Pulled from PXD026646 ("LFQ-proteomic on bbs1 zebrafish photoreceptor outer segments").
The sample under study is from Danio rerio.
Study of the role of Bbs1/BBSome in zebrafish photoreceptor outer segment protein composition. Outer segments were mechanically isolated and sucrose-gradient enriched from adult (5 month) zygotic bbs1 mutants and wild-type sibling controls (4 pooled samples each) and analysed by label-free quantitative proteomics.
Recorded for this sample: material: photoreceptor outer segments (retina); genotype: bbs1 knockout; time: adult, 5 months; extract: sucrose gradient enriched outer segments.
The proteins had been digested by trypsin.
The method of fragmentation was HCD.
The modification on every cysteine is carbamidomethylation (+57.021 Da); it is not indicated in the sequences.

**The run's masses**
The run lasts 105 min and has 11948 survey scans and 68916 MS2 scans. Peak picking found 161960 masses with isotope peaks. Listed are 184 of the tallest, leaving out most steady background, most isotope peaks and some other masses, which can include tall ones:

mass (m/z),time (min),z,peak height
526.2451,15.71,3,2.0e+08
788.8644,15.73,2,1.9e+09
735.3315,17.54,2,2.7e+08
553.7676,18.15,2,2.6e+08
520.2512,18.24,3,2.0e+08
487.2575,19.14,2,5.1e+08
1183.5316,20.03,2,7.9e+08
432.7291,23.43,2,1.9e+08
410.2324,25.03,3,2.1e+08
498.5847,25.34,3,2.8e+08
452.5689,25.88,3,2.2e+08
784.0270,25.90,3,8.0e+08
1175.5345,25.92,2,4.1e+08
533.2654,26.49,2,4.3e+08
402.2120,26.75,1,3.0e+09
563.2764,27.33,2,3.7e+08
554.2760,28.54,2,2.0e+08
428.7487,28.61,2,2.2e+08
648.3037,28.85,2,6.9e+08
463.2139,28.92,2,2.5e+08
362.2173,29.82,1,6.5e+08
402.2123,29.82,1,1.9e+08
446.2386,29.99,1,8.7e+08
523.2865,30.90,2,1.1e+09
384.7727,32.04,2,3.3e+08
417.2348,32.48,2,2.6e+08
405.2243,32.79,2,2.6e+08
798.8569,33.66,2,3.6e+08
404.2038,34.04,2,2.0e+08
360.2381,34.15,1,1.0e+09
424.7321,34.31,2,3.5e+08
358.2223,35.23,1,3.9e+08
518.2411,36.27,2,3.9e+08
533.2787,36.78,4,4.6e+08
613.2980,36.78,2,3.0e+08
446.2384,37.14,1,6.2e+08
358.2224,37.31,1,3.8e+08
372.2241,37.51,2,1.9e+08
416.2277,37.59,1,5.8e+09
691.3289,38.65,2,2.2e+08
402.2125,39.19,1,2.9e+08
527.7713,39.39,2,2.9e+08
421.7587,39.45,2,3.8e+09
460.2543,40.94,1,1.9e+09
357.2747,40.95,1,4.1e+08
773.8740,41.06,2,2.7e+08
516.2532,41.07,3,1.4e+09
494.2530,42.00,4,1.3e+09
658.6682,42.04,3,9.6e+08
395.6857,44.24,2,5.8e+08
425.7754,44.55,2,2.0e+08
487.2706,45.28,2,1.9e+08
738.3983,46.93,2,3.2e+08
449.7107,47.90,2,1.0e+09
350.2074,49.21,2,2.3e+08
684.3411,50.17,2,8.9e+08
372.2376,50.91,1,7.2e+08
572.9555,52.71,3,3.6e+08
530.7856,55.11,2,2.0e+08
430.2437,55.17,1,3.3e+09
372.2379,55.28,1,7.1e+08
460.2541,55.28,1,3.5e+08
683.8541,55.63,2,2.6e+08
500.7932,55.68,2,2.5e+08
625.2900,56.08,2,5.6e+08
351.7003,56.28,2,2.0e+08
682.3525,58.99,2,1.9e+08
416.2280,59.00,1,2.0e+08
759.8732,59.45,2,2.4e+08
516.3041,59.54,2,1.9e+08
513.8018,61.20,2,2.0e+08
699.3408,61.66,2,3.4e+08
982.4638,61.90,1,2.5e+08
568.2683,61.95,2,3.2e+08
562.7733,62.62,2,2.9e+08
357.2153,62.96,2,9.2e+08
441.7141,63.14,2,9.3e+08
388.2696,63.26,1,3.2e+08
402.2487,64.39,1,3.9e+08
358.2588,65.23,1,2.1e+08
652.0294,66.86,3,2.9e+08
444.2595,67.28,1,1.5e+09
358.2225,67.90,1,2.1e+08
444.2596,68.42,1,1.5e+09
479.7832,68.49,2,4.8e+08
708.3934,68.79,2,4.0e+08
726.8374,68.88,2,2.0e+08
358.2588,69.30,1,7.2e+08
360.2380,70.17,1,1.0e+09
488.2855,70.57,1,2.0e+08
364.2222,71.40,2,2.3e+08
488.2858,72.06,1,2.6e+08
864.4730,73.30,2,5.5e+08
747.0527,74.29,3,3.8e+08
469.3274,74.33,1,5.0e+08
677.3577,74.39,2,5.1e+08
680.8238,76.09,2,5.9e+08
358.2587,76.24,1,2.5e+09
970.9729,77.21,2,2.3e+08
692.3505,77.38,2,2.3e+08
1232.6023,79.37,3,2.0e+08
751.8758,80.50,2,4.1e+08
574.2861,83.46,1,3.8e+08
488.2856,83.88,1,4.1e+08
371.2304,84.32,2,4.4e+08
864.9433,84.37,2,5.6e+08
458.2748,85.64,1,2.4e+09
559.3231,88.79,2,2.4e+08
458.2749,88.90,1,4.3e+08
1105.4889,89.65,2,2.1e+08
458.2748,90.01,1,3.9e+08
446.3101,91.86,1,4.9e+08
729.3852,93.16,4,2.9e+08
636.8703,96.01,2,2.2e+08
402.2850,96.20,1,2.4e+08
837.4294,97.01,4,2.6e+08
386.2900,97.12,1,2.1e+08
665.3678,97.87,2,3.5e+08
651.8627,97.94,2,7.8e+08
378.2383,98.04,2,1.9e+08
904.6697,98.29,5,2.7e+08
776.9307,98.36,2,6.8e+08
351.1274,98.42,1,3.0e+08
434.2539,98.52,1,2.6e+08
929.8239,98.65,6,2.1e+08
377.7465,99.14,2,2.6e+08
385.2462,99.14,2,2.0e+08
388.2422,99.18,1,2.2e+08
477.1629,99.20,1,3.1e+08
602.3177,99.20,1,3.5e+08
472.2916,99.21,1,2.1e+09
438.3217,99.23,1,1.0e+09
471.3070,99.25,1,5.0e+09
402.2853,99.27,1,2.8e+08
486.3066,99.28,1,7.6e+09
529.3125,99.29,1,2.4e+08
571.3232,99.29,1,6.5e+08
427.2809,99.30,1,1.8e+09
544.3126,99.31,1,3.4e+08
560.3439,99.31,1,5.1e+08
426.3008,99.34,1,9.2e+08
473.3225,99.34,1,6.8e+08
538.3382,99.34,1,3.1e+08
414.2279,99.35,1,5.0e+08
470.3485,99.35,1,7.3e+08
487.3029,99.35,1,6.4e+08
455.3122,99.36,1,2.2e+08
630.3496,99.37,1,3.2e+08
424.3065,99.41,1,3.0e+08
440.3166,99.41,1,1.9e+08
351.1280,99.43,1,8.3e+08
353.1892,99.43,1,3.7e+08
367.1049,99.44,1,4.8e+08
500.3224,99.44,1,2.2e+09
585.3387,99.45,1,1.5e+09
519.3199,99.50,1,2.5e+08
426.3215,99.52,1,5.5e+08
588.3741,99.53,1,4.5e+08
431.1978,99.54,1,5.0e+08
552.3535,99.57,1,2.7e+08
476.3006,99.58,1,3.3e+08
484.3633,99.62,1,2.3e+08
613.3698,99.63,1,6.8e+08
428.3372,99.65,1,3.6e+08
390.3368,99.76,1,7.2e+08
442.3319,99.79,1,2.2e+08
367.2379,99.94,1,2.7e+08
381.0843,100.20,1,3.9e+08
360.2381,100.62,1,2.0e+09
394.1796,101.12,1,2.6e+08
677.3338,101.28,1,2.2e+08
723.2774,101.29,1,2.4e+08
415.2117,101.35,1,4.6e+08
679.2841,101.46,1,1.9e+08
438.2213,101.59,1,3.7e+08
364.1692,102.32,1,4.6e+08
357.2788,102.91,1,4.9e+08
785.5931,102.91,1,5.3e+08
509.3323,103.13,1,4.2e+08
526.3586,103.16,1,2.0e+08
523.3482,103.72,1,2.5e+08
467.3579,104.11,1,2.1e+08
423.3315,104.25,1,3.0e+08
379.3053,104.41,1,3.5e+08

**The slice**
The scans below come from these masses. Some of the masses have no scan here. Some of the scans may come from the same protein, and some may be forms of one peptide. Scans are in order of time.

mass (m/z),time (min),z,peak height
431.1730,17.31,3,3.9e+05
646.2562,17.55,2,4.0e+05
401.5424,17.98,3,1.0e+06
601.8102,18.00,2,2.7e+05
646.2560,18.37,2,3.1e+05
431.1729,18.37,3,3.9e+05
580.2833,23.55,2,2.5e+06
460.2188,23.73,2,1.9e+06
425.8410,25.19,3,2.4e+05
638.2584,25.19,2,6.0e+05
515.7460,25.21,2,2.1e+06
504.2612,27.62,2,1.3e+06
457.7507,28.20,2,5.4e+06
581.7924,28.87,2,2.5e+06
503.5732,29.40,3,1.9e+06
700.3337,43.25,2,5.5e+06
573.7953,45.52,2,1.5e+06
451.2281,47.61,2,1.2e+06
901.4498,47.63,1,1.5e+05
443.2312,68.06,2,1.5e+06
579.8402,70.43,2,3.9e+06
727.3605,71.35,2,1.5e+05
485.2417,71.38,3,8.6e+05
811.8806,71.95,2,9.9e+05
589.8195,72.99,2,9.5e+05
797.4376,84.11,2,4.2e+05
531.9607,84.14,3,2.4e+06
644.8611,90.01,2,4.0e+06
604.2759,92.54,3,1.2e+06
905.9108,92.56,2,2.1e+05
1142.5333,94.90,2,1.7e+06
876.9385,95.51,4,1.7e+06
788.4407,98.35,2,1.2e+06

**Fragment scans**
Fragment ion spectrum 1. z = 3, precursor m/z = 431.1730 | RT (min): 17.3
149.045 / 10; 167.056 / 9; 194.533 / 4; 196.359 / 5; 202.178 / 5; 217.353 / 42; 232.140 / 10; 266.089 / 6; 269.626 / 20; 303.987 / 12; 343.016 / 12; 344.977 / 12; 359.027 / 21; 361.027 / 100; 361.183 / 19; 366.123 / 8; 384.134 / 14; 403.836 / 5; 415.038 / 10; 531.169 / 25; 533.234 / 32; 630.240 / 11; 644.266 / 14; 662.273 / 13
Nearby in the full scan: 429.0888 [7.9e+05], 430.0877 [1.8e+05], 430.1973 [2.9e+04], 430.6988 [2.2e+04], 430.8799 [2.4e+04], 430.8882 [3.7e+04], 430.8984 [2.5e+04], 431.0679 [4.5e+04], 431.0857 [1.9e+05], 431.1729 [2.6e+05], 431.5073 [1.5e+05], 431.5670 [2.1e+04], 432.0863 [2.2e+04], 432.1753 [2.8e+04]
Fragment ions: y2 = 232.140, b4++ = 266.089, y3 = 361.183, b3-H2O = 366.123, b3 = 384.134, b4 = 531.169, y5 = 533.234, b5 = 630.240, y6-H2O = 644.266, y6 = 662.273
Candidate: HMDM(+15.99)VEGDEGR
Posterior probability: 0.98
Runners-up: nothing close
Protein: hexokinase (hk1, Q7ZUM3)

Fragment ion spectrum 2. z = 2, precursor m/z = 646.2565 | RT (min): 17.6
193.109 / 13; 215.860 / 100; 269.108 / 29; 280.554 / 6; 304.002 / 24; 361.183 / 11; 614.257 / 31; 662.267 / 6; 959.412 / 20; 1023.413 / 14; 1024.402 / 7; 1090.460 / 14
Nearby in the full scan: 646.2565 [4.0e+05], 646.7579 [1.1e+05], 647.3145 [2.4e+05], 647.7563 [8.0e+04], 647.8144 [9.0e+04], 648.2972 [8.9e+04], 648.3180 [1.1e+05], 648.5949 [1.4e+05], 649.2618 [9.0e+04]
Fragment ions: b2 = 269.108, y3 = 361.183, precursor-CH4SO++ = 614.257, y6 = 662.267, y9-CH4SO = 959.412, y9 = 1023.413
Candidate: HMDM(+15.99)VEGDEGR
Posterior probability: 0.90
Runners-up: nothing close
Protein: hexokinase (hk1, Q7ZUM3)

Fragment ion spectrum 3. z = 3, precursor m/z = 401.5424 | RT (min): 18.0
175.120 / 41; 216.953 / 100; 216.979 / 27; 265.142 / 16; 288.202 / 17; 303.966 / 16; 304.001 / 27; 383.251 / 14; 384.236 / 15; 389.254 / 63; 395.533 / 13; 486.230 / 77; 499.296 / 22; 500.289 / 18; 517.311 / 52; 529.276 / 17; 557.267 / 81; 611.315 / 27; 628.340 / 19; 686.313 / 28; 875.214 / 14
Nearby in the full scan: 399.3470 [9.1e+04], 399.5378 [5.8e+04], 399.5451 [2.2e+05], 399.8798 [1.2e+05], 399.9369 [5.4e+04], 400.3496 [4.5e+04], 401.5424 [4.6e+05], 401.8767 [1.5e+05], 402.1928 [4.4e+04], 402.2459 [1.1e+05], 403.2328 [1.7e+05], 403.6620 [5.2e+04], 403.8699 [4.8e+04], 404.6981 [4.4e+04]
Fragment ions: y1 = 175.120, y2 = 288.202, y3 = 389.254, precursor-H2O+++ = 395.533, b4 = 486.230, y4-H2O = 499.296, y4-NH3 = 500.289, y4 = 517.311, a5 = 529.276, b5 = 557.267, y5-H2O = 628.340, b6 = 686.313
Candidate: AREEAEQTLR
Posterior probability: 0.99
Runners-up: nothing close
Protein: Internexin neuronal intermediate filament protein, alpha a (inaa, A2ATX5)

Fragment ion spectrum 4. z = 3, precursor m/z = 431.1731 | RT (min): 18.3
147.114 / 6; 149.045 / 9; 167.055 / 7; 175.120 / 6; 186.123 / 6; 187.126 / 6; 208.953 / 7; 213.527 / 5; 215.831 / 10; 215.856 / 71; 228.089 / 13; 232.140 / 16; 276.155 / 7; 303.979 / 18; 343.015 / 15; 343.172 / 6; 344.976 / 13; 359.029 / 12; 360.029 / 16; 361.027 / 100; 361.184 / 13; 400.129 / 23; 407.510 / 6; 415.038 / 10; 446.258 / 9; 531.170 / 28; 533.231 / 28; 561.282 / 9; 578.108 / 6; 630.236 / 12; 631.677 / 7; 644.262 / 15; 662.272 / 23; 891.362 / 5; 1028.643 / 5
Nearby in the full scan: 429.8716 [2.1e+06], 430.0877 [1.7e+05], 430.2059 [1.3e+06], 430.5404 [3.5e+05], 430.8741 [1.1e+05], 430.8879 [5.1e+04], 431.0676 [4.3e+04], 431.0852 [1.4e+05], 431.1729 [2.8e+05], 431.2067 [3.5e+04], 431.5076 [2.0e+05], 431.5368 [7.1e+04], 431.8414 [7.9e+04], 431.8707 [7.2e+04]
Same precursor as scan 1. A modification may sit on another residue here, which would move the fragments between the two sites. Shared peaks include scan 1's b4, b5, y2, y3, y5 and y6.
Fragment ions: y1 = 175.120, y2 = 232.140, y3-H2O = 343.172, y3 = 361.184, b3 = 400.129, b4 = 531.170, y5 = 533.231, b5 = 630.236, y6-H2O = 644.262, y6 = 662.272
Candidate: HM(+15.99)DMVEGDEGR
Posterior probability: 0.95
Runners-up: nothing close
Protein: hexokinase (hk1, Q7ZUM3)

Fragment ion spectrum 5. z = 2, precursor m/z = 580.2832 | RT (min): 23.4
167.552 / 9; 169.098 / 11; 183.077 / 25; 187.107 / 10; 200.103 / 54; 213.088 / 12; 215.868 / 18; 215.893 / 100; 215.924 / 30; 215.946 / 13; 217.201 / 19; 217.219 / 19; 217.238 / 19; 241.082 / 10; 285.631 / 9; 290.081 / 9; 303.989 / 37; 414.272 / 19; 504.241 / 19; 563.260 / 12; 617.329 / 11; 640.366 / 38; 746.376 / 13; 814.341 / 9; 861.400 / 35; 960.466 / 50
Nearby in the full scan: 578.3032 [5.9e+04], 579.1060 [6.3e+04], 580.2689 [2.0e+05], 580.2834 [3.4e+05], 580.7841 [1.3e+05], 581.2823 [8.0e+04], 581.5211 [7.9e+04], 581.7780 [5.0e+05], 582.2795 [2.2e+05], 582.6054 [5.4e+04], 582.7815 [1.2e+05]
Fragment ions: b2-NH3 = 183.077, b2 = 200.103, y4 = 504.241, y5 = 617.329, y6 = 746.376, y7 = 861.400, y8 = 960.466
Candidate: AQVDELNNEK
Posterior probability: 0.99
Runners-up: nothing close
Protein: Internexin neuronal intermediate filament protein, alpha a (inaa, A2ATX5)

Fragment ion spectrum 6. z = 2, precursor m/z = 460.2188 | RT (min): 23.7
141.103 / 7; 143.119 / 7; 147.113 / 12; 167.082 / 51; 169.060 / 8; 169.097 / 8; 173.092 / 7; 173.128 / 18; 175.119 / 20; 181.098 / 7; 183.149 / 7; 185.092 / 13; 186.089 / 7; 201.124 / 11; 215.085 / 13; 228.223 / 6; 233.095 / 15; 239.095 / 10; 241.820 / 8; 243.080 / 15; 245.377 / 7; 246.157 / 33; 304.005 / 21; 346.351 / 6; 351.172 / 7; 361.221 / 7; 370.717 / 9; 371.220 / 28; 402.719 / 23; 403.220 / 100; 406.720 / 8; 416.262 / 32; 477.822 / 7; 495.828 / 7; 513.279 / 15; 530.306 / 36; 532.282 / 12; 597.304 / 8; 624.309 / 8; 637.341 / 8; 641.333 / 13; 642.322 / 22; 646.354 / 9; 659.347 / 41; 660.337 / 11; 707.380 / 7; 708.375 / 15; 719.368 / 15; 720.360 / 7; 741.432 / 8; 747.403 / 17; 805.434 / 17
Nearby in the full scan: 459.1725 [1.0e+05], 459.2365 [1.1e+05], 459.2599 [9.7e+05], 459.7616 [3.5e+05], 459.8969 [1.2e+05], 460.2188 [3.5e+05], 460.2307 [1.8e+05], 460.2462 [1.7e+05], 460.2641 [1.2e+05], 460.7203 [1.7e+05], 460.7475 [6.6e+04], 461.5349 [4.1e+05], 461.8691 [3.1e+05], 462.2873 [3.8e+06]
Fragment ions: y1 = 175.119, a2 = 233.095, b2-H2O = 243.080, y2 = 246.157, y4 = 416.262, y5-NH3 = 513.279, y5 = 530.306, y6-H2O = 641.333, y6-NH3 = 642.322, y6 = 659.347
Candidate: EMENGLAR
Posterior probability: 0.99
Runners-up: nothing close
Protein: hexokinase (hk1, Q7ZUM3)

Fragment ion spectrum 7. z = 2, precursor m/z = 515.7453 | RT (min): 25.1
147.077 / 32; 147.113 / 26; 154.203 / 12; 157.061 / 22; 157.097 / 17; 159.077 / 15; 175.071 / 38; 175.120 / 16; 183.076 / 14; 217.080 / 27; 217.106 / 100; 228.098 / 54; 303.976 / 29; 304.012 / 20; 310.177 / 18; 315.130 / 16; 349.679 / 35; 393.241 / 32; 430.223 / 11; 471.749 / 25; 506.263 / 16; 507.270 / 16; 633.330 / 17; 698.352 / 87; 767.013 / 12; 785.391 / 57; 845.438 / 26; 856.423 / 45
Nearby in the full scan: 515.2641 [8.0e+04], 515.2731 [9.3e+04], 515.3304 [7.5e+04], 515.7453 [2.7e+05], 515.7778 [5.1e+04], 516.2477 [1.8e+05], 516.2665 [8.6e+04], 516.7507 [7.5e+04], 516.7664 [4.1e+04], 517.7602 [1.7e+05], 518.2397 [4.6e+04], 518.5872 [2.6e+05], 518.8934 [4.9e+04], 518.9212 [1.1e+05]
Fragment ions: a2 = 147.077, y1 = 147.113, b2-H2O = 157.061, int SA = 159.077, b2 = 175.071, b3-H2O = 228.098, y2 = 310.177, b4-H2O = 315.130, y6++ = 349.679, y6 = 698.352, y7 = 785.391, y8 = 856.423
Candidate: SSASPAGYYK
Posterior probability: 0.99
Runners-up: nothing close
Protein: Internexin neuronal intermediate filament protein, alpha a (inaa, A2ATX5)

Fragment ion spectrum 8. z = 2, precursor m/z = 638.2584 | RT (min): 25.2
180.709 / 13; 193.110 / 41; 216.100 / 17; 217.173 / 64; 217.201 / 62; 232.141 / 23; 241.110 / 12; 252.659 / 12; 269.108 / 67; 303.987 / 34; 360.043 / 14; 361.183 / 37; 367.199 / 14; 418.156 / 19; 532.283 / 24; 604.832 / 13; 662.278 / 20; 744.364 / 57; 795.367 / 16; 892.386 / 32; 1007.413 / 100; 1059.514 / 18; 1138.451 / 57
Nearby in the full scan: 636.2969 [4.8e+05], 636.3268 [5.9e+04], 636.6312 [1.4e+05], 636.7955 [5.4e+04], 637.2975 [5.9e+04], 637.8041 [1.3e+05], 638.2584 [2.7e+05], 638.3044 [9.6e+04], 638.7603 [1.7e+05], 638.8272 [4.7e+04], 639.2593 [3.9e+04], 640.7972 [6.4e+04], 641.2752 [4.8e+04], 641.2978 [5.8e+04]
Relative to scan 1, the neutral mass is about 15.99 Da lighter. Recurring here: that scan's y2, y3 and y6.
Fragment ions: y2 = 232.141, a2 = 241.110, b2 = 269.108, y3 = 361.183, y6 = 662.278, y8 = 892.386, y9 = 1007.413, y10 = 1138.451
Candidate: HMDMVEGDEGR
Posterior probability: 0.99
Runners-up: nothing close
Protein: hexokinase (hk1, Q7ZUM3)

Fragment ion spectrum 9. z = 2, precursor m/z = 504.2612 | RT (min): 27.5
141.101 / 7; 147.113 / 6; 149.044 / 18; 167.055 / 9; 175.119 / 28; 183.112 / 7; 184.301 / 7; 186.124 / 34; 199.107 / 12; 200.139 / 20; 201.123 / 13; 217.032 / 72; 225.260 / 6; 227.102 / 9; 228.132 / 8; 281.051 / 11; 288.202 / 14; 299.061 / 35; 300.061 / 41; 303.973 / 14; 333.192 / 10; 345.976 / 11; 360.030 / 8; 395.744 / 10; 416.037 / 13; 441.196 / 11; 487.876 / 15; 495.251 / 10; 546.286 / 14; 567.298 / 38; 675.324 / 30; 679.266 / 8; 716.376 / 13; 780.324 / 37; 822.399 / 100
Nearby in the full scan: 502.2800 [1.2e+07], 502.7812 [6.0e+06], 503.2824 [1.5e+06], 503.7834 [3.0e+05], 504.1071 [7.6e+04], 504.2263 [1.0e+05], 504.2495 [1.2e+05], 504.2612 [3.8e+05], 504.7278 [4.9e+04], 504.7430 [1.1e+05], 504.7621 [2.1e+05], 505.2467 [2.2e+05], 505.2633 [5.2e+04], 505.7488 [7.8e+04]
Fragment ions: y1 = 175.119, b2 = 186.124, y2 = 288.202, b3 = 333.192, precursor-H2O++ = 495.251, y4 = 546.286, y5 = 675.324, y6 = 822.399
Candidate: GKFEEEIR
Posterior probability: 0.99
Runners-up: nothing close
Protein: Internexin neuronal intermediate filament protein, alpha a (inaa, A2ATX5)

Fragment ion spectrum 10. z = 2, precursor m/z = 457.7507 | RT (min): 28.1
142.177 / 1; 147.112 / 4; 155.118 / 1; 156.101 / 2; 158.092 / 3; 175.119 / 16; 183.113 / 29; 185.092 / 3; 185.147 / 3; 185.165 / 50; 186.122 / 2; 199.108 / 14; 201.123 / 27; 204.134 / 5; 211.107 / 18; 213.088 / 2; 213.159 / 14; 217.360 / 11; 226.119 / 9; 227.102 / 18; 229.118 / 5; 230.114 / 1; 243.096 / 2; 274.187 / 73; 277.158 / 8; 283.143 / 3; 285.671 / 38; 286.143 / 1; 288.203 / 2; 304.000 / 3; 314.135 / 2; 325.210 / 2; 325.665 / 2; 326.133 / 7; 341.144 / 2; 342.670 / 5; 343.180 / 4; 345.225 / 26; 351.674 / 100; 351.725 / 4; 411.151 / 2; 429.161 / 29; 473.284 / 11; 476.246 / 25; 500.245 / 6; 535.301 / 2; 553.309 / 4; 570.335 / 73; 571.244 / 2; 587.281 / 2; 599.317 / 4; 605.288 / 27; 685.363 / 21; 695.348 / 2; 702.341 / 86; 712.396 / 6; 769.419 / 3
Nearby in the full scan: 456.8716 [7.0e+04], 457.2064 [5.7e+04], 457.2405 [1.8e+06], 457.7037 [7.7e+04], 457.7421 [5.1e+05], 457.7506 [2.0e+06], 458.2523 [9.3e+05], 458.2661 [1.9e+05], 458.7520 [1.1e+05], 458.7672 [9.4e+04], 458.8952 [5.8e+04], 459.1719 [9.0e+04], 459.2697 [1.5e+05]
Fragment ions: y1-NH3 = 158.092, y1 = 175.119, a2 = 185.165, int PE-CO = 199.108, b2 = 213.159, int PE = 227.102, y4-NH3++ = 230.114, y2 = 274.187, int PES = 314.135, y6-H2O++ = 342.670, y6++ = 351.674, int PESD = 429.161, y4 = 476.246, y5-H2O = 587.281, y5 = 605.288, y6 = 702.341
Candidate: LVPESDVR
Posterior probability: 0.98
Runners-up: nothing close
Protein: hexokinase (hk1, Q7ZUM3)

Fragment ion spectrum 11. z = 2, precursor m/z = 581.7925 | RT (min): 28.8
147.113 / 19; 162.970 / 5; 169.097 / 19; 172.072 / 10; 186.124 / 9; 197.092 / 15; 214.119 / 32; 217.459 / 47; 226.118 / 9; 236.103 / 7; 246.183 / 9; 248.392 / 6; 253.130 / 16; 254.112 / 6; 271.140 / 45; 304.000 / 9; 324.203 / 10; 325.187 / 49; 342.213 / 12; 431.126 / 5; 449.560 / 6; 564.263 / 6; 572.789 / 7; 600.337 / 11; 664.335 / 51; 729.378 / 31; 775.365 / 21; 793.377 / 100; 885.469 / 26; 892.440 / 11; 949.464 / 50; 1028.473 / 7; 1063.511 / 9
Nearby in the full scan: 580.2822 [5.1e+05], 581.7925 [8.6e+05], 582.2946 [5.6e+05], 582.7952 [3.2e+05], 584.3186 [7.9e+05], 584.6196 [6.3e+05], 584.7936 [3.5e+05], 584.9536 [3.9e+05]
Fragment ions: y1 = 147.113, int NG = 172.072, a2 = 186.124, b2-NH3 = 197.092, b2 = 214.119, y2 = 246.183, b3-H2O = 253.130, b3-NH3 = 254.112, b3 = 271.140, precursor-H2O++ = 572.789, y6-CH4SO = 600.337, y6 = 664.335, y7-CH4SO = 729.378, y7-H2O = 775.365, y7 = 793.377, y9-CH4SO = 885.469, y8 = 892.440, y9 = 949.464, y10 = 1063.511
Candidate: VNGVEGM(+15.99)DVVK
Posterior probability: 0.99
Runners-up: nothing close
Protein: hexokinase (hk1, Q7ZUM3)

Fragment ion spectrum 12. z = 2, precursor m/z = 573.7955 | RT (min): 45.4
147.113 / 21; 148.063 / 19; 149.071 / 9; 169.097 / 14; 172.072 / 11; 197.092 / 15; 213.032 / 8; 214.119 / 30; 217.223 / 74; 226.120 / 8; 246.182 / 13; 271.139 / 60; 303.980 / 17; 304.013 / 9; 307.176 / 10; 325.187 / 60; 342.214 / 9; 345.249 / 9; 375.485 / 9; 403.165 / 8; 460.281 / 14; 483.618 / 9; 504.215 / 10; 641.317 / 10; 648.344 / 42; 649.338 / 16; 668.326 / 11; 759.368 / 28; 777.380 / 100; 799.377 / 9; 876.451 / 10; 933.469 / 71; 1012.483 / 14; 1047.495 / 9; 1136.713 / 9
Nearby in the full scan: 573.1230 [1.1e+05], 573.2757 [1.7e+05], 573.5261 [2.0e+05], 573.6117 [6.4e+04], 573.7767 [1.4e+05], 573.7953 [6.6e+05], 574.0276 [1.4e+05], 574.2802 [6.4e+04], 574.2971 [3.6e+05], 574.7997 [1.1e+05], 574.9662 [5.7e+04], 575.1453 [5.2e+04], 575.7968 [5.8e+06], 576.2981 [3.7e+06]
Compared with scan 11, this peptide measures about 15.99 Da lighter. Shared peaks include that scan's b2, b3, y1 and y2. Moved by the same mass: scan 11's y6 to 648.344, y7 to 777.380, y8 to 876.451, y9 to 933.469, y10 to 1047.495.
Fragment ions: y1 = 147.113, int NG = 172.072, b2-NH3 = 197.092, b2 = 214.119, y2 = 246.182, b3 = 271.139, y3 = 345.249, int GMDV = 403.165, y4 = 460.281, y6 = 648.344, y7-H2O = 759.368, y7 = 777.380, y8 = 876.451, y9 = 933.469, y10 = 1047.495
Candidate: VNGVEGMDVVK
Posterior probability: 0.99
Runners-up: nothing close
Protein: hexokinase (hk1, Q7ZUM3)

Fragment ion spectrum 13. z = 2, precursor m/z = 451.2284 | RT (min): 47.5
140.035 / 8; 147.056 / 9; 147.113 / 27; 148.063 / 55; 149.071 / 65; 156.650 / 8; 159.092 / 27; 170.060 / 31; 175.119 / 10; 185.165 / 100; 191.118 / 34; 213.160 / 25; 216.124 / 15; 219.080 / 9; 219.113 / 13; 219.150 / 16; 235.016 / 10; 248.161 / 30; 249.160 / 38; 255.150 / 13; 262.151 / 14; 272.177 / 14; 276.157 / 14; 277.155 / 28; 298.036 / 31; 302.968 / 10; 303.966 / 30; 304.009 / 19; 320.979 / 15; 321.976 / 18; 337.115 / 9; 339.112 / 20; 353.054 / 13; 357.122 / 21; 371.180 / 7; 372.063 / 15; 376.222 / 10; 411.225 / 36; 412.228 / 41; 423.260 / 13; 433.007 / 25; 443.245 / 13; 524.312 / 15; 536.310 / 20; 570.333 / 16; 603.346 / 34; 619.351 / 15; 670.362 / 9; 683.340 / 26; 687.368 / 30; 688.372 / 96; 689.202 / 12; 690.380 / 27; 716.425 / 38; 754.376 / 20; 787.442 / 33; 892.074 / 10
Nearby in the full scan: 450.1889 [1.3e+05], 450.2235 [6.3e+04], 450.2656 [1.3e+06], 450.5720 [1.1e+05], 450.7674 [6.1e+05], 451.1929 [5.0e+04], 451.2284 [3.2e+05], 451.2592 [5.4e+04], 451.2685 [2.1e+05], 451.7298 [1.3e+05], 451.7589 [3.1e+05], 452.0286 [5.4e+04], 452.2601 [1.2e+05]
Fragment ions: y1 = 147.113, a2 = 191.118, b2 = 219.113, y2 = 276.157, y4 = 536.310, y5 = 683.340, y6-CH4SO = 690.380, y6 = 754.376
Candidate: FAM(+15.99)FIEK
Posterior probability: 0.90
Runners-up: nothing close
Protein: Internexin neuronal intermediate filament protein, alpha a (inaa, A2ATX5)
Apparently also in the isolation window: IVYLYTK, 2+, precursor 450.27. Ions: b2 = 213.160, y2 = 248.161, b3 = 376.222, y3 = 411.225, y4 = 524.312, y5 = 687.368

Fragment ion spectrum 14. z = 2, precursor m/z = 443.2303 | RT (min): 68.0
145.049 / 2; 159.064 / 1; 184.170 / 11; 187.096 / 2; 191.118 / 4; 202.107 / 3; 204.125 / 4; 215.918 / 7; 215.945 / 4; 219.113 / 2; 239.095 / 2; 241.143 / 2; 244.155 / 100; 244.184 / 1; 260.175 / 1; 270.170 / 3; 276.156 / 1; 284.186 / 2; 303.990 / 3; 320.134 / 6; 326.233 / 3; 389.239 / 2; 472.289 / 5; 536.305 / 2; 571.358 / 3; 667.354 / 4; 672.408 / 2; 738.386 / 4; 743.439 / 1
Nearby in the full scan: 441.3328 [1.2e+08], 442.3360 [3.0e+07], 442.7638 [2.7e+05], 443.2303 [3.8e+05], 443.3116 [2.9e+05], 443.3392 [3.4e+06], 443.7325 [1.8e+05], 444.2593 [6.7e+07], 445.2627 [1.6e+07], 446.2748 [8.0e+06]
Compared with scan 13, this peptide measures about 16.00 Da lighter. The peaks in common include scan 13's b2, y2 and y4. Shifted by that mass: scan 13's y5 to 667.354, y6 to 738.386.
Fragment ions: a2 = 191.118, b2 = 219.113, y2 = 276.156, y3 = 389.239, y4 = 536.305, y5 = 667.354, y6 = 738.386
Candidate: FAMFIEK
Posterior probability: 0.90
Runners-up: nothing close
Protein: Internexin neuronal intermediate filament protein, alpha a (inaa, A2ATX5)

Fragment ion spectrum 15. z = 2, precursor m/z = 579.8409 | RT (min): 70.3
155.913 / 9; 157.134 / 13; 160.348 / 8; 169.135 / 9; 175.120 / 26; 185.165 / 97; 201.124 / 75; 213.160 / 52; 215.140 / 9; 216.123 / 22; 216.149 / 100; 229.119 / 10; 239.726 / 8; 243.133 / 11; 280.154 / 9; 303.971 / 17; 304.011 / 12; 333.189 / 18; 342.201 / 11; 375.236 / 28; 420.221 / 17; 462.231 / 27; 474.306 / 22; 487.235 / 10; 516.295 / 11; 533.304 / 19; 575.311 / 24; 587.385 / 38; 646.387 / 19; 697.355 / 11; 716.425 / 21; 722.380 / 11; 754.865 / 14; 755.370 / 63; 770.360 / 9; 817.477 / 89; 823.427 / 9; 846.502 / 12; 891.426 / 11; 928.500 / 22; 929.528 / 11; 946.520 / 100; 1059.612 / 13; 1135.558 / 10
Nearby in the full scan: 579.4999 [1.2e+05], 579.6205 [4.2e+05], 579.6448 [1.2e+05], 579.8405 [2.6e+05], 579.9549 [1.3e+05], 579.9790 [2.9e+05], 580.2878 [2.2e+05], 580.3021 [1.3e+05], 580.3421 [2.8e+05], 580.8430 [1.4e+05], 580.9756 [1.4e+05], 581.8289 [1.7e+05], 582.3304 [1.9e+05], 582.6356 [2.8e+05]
Fragment ions: y1 = 175.120, a2 = 185.165, int SL = 201.124, b2 = 213.160, int LE-CO = 215.140, int LE = 243.133, b3 = 342.201, y3 = 375.236, y4 = 474.306, y5 = 587.385, y6 = 716.425, y7 = 817.477, y8-H2O = 928.500, y8 = 946.520, y9 = 1059.612
Candidate: VLETELVSLR
Posterior probability: 0.99
Runners-up: nothing close
Protein: Internexin neuronal intermediate filament protein, alpha a (inaa, A2ATX5)

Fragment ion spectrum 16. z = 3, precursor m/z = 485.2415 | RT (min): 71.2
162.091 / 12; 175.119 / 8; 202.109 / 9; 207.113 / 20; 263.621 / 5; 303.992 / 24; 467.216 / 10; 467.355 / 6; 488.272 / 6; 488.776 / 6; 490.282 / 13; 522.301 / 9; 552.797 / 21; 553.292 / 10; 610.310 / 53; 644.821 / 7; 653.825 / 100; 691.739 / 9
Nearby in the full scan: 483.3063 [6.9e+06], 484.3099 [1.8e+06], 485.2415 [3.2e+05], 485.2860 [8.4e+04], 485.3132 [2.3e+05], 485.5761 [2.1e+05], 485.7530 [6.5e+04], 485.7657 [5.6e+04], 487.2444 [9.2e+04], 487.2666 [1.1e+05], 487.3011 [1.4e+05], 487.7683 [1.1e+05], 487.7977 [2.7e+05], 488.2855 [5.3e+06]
Fragment ions: y1 = 175.119, a2 = 207.113, y8++ = 488.272, y8++ M+1 = 488.776, y4 = 490.282, y9++ = 552.797, y10++ = 610.310, y11-H2O++ = 644.821, y11++ = 653.825
Candidate: FSDETLRDIMAR
Posterior probability: 0.99
Runners-up: nothing close
Protein: hexokinase (hk1, Q7ZUM3)

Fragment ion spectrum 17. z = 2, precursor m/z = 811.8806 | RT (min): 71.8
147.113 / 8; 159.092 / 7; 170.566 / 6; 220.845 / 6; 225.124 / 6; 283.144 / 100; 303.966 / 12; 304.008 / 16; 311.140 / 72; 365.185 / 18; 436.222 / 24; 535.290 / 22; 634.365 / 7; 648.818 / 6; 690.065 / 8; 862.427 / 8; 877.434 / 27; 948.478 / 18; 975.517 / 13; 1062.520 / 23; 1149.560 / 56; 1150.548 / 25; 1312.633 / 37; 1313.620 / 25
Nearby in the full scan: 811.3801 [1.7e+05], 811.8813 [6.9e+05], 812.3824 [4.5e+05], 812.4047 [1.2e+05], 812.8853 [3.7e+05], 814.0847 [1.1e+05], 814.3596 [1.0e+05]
Fragment ions: y1 = 147.113, a2 = 283.144, b2 = 311.140, y3 = 365.185, y4 = 436.222, y5 = 535.290, y6 = 634.365, y8 = 877.434, y9 = 948.478, y10 = 1062.520, y11 = 1149.560, y12 = 1312.633
Candidate: YFYSNADQVVASMK
Posterior probability: 0.99
Runners-up: nothing close
Protein: Thioredoxin domain-containing protein 12 (txndc12, Q503D8)

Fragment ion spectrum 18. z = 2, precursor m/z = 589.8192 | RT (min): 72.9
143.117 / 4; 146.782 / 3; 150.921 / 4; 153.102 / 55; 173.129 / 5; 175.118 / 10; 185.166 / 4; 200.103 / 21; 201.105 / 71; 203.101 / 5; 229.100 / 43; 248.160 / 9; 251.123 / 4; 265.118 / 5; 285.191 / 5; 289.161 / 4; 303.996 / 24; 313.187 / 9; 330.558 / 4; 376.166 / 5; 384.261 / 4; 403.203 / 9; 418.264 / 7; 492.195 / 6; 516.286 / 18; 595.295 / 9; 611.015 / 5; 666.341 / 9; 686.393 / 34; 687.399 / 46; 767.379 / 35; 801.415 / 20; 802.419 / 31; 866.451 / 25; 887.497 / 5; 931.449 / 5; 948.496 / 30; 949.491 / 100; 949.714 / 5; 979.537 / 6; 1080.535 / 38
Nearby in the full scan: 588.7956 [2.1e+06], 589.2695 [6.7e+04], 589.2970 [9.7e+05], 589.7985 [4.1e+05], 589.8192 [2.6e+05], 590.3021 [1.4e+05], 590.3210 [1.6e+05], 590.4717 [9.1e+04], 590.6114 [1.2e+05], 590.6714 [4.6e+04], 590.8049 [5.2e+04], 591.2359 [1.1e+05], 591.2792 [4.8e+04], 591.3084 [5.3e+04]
Fragment ions: y1 = 175.118, b3 = 200.103, a4 = 285.191, b4 = 313.187, y4 = 595.295, y5 = 666.341, y6 = 767.379, y7 = 866.451, y8 = 979.537
Candidate: GAALVTAWAYR
Posterior probability: 0.99
Runners-up: nothing close
Protein: hexokinase (hk1, Q7ZUM3)

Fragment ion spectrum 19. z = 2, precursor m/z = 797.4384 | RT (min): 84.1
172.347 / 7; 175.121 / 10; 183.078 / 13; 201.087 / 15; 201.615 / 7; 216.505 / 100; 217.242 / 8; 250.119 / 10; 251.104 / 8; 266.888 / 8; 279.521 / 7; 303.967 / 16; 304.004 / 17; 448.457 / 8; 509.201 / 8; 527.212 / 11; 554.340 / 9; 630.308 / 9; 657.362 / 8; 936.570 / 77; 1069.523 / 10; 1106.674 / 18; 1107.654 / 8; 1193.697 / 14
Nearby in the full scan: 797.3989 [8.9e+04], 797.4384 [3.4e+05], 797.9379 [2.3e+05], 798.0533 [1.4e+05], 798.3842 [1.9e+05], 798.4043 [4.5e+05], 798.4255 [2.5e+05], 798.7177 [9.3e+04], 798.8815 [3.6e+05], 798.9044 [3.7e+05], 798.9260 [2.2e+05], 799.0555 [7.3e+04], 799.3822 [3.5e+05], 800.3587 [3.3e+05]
Fragment ions: b2-H2O = 183.078, b2 = 201.087, b6-H2O = 527.212, int PLMVI = 554.340, y8 = 936.570, y10 = 1106.674, y11 = 1193.697
Candidate: EAEASGLPLMVIVHK
Posterior probability: 0.90
Runners-up: nothing close
Protein: Thioredoxin domain-containing protein 12 (txndc12, Q503D8)

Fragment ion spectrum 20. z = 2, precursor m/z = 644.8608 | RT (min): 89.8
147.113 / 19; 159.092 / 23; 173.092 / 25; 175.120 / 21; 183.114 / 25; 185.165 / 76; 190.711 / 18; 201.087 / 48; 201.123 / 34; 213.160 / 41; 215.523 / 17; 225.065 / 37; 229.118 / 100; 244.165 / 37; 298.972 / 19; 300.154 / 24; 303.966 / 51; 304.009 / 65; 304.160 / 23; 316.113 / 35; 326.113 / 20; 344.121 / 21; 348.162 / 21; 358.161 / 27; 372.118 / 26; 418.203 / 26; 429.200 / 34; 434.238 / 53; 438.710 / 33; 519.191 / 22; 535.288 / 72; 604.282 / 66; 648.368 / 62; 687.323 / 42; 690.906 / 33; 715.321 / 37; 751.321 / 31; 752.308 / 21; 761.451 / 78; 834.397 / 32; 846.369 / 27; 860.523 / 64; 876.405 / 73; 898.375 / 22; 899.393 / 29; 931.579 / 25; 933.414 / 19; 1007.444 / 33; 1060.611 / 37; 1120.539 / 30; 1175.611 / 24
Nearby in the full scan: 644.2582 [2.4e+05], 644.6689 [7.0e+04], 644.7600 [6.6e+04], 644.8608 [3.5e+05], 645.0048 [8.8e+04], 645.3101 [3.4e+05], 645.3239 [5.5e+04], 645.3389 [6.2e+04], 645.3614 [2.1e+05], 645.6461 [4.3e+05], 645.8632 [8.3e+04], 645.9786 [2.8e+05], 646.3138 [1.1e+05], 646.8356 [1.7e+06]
Fragment ions: y1 = 147.113, W immonium = 159.092, a2 = 201.123, b2 = 229.118, int EAV = 300.154, int DEA = 316.113, b3 = 358.161, b4 = 429.200, y3 = 434.238, y4 = 535.288, y5 = 648.368, y6 = 761.451, y7 = 860.523, y8 = 931.579, y9 = 1060.611, y10 = 1175.611
Candidate: LDEAVLLTWTK
Posterior probability: 0.99
Runners-up: nothing close
Protein: hexokinase (hk1, Q7ZUM3)

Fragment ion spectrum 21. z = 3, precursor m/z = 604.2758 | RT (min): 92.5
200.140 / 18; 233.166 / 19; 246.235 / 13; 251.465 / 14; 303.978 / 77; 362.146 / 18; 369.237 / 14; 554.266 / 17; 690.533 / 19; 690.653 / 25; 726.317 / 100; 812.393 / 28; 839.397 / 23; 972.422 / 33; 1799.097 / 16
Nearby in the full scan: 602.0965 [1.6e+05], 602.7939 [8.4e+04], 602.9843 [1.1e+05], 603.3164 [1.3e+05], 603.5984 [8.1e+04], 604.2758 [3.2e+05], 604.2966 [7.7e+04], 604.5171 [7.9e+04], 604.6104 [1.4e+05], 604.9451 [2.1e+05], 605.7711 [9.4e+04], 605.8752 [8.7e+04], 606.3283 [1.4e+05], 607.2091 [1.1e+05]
Fragment ions: a2 = 233.166, y4 = 554.266, y6 = 726.317, b7 = 812.393, y7 = 839.397, b8 = 972.422
Candidate: LFDHVAECLGDFMEK
Posterior probability: 0.90
Runners-up: nothing close
Protein: hexokinase (hk1, Q7ZUM3)

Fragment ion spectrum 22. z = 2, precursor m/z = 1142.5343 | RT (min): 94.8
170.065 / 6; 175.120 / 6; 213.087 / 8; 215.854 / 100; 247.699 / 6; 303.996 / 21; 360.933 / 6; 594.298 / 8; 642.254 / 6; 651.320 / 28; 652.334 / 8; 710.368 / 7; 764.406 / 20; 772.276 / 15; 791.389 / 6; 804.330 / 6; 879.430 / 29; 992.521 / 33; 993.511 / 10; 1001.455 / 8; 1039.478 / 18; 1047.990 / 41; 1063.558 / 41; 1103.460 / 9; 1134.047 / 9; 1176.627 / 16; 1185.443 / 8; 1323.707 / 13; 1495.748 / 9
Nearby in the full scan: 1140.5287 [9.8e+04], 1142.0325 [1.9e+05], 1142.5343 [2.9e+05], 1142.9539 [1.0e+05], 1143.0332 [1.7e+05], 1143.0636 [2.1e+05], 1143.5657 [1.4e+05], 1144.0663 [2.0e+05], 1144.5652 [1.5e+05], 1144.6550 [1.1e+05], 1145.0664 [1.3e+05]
Fragment ions: y1 = 175.120, int PD = 213.087, y5 = 594.298, y6 = 651.320, y7 = 764.406, y8 = 879.430, y9 = 992.521, y20-NH3++ = 1039.478, y20++ = 1047.990, y10 = 1063.558, y11 = 1176.627, y12 = 1323.707, y14 = 1495.748
Candidate: STPDGSENGDFLALDLGGTNFR isolated at M+1
Posterior probability: 0.90
Runners-up: nothing close
Protein: hexokinase (hk1, Q7ZUM3)

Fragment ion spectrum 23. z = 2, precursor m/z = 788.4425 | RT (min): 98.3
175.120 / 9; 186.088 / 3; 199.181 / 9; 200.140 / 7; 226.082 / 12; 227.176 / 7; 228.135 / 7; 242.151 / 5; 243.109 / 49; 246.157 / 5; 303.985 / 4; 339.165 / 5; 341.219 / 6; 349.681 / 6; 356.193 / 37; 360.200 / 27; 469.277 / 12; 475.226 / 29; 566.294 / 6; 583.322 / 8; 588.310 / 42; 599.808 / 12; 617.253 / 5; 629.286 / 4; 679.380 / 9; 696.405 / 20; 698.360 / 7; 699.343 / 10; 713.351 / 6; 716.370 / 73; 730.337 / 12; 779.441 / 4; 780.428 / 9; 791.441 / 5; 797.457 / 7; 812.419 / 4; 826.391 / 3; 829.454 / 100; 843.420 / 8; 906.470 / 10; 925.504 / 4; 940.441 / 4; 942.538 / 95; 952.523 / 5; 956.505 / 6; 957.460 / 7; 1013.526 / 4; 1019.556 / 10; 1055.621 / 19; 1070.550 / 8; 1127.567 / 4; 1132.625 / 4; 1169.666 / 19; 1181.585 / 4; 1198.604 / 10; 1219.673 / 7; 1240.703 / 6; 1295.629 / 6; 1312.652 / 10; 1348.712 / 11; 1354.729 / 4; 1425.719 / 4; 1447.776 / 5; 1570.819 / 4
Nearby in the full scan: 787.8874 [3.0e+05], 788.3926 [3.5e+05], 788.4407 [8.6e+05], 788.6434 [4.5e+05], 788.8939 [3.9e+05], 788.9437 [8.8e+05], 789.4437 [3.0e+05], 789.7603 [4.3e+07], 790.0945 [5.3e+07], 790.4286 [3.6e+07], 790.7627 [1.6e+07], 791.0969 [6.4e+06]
Fragment ions: y1 = 175.120, precursor-H2O++ = 779.441, y6 = 791.441, y7 = 906.470, y8 = 1019.556, y9 = 1132.625, y10 = 1219.673, y11 = 1348.712, y12 = 1447.776
Candidate: KVESLLDEINFLR
Posterior probability: 0.90
Runners-up: nothing close
Protein: Internexin neuronal intermediate filament protein, alpha a (inaa, A2ATX5)

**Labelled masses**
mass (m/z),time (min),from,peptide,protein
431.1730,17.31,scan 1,HMDM(+15.99)VEGDEGR,hk1
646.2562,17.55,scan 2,HMDM(+15.99)VEGDEGR,hk1
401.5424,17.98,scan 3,AREEAEQTLR,inaa
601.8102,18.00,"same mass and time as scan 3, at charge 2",AREEAEQTLR,inaa
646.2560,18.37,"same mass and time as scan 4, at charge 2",HM(+15.99)DMVEGDEGR,hk1
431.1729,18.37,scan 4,HM(+15.99)DMVEGDEGR,hk1
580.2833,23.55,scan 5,AQVDELNNEK,inaa
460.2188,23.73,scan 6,EMENGLAR,hk1
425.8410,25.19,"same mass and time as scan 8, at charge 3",HMDMVEGDEGR,hk1
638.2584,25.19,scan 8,HMDMVEGDEGR,hk1
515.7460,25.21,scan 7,SSASPAGYYK,inaa
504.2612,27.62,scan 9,GKFEEEIR,inaa
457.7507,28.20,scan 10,LVPESDVR,hk1
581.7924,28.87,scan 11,VNGVEGM(+15.99)DVVK,hk1
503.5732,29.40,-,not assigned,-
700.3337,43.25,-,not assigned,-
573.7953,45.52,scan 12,VNGVEGMDVVK,hk1
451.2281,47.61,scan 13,FAM(+15.99)FIEK,inaa
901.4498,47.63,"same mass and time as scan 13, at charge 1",FAM(+15.99)FIEK,inaa
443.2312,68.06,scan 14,FAMFIEK,inaa
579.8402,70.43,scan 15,VLETELVSLR,inaa
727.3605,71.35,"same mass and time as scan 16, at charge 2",FSDETLRDIMAR,hk1
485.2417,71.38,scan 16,FSDETLRDIMAR,hk1
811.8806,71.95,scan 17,YFYSNADQVVASMK,txndc12
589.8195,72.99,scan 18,GAALVTAWAYR,hk1
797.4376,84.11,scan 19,EAEASGLPLMVIVHK,txndc12
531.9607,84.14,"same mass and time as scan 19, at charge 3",EAEASGLPLMVIVHK,txndc12
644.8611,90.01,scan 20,LDEAVLLTWTK,hk1
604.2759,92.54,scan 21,LFDHVAECLGDFMEK,hk1
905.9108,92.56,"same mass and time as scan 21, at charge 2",LFDHVAECLGDFMEK,hk1
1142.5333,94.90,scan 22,STPDGSENGDFLALDLGGTNFR isolated at M+1,hk1
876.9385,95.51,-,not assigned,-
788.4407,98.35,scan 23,KVESLLDEINFLR,inaa

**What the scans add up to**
- Scans 1, 2, 4, 6, 8, 10, 11, 12, 16, 18, 20, 21 and 22: 9 peptides of hexokinase (hk1, Q7ZUM3). These scans cover residues 31-42, 46-53, 126-140, 163-173, 177-187, 244-254, 434-441, 452-462 and 518-539 of its 918 residues.
- Scans 3, 5, 7, 9, 13, 14, 15 and 23: 7 peptides of Internexin neuronal intermediate filament protein, alpha a (inaa, A2ATX5). These scans cover residues 50-59, 105-111, 121-130, 152-161, 180-197 and 216-228 of its 474 residues.
- Scans 17 and 19: 2 peptides of Thioredoxin domain-containing protein 12 (txndc12, Q503D8). These scans cover residues 49-63 and 139-152 of its 172 residues.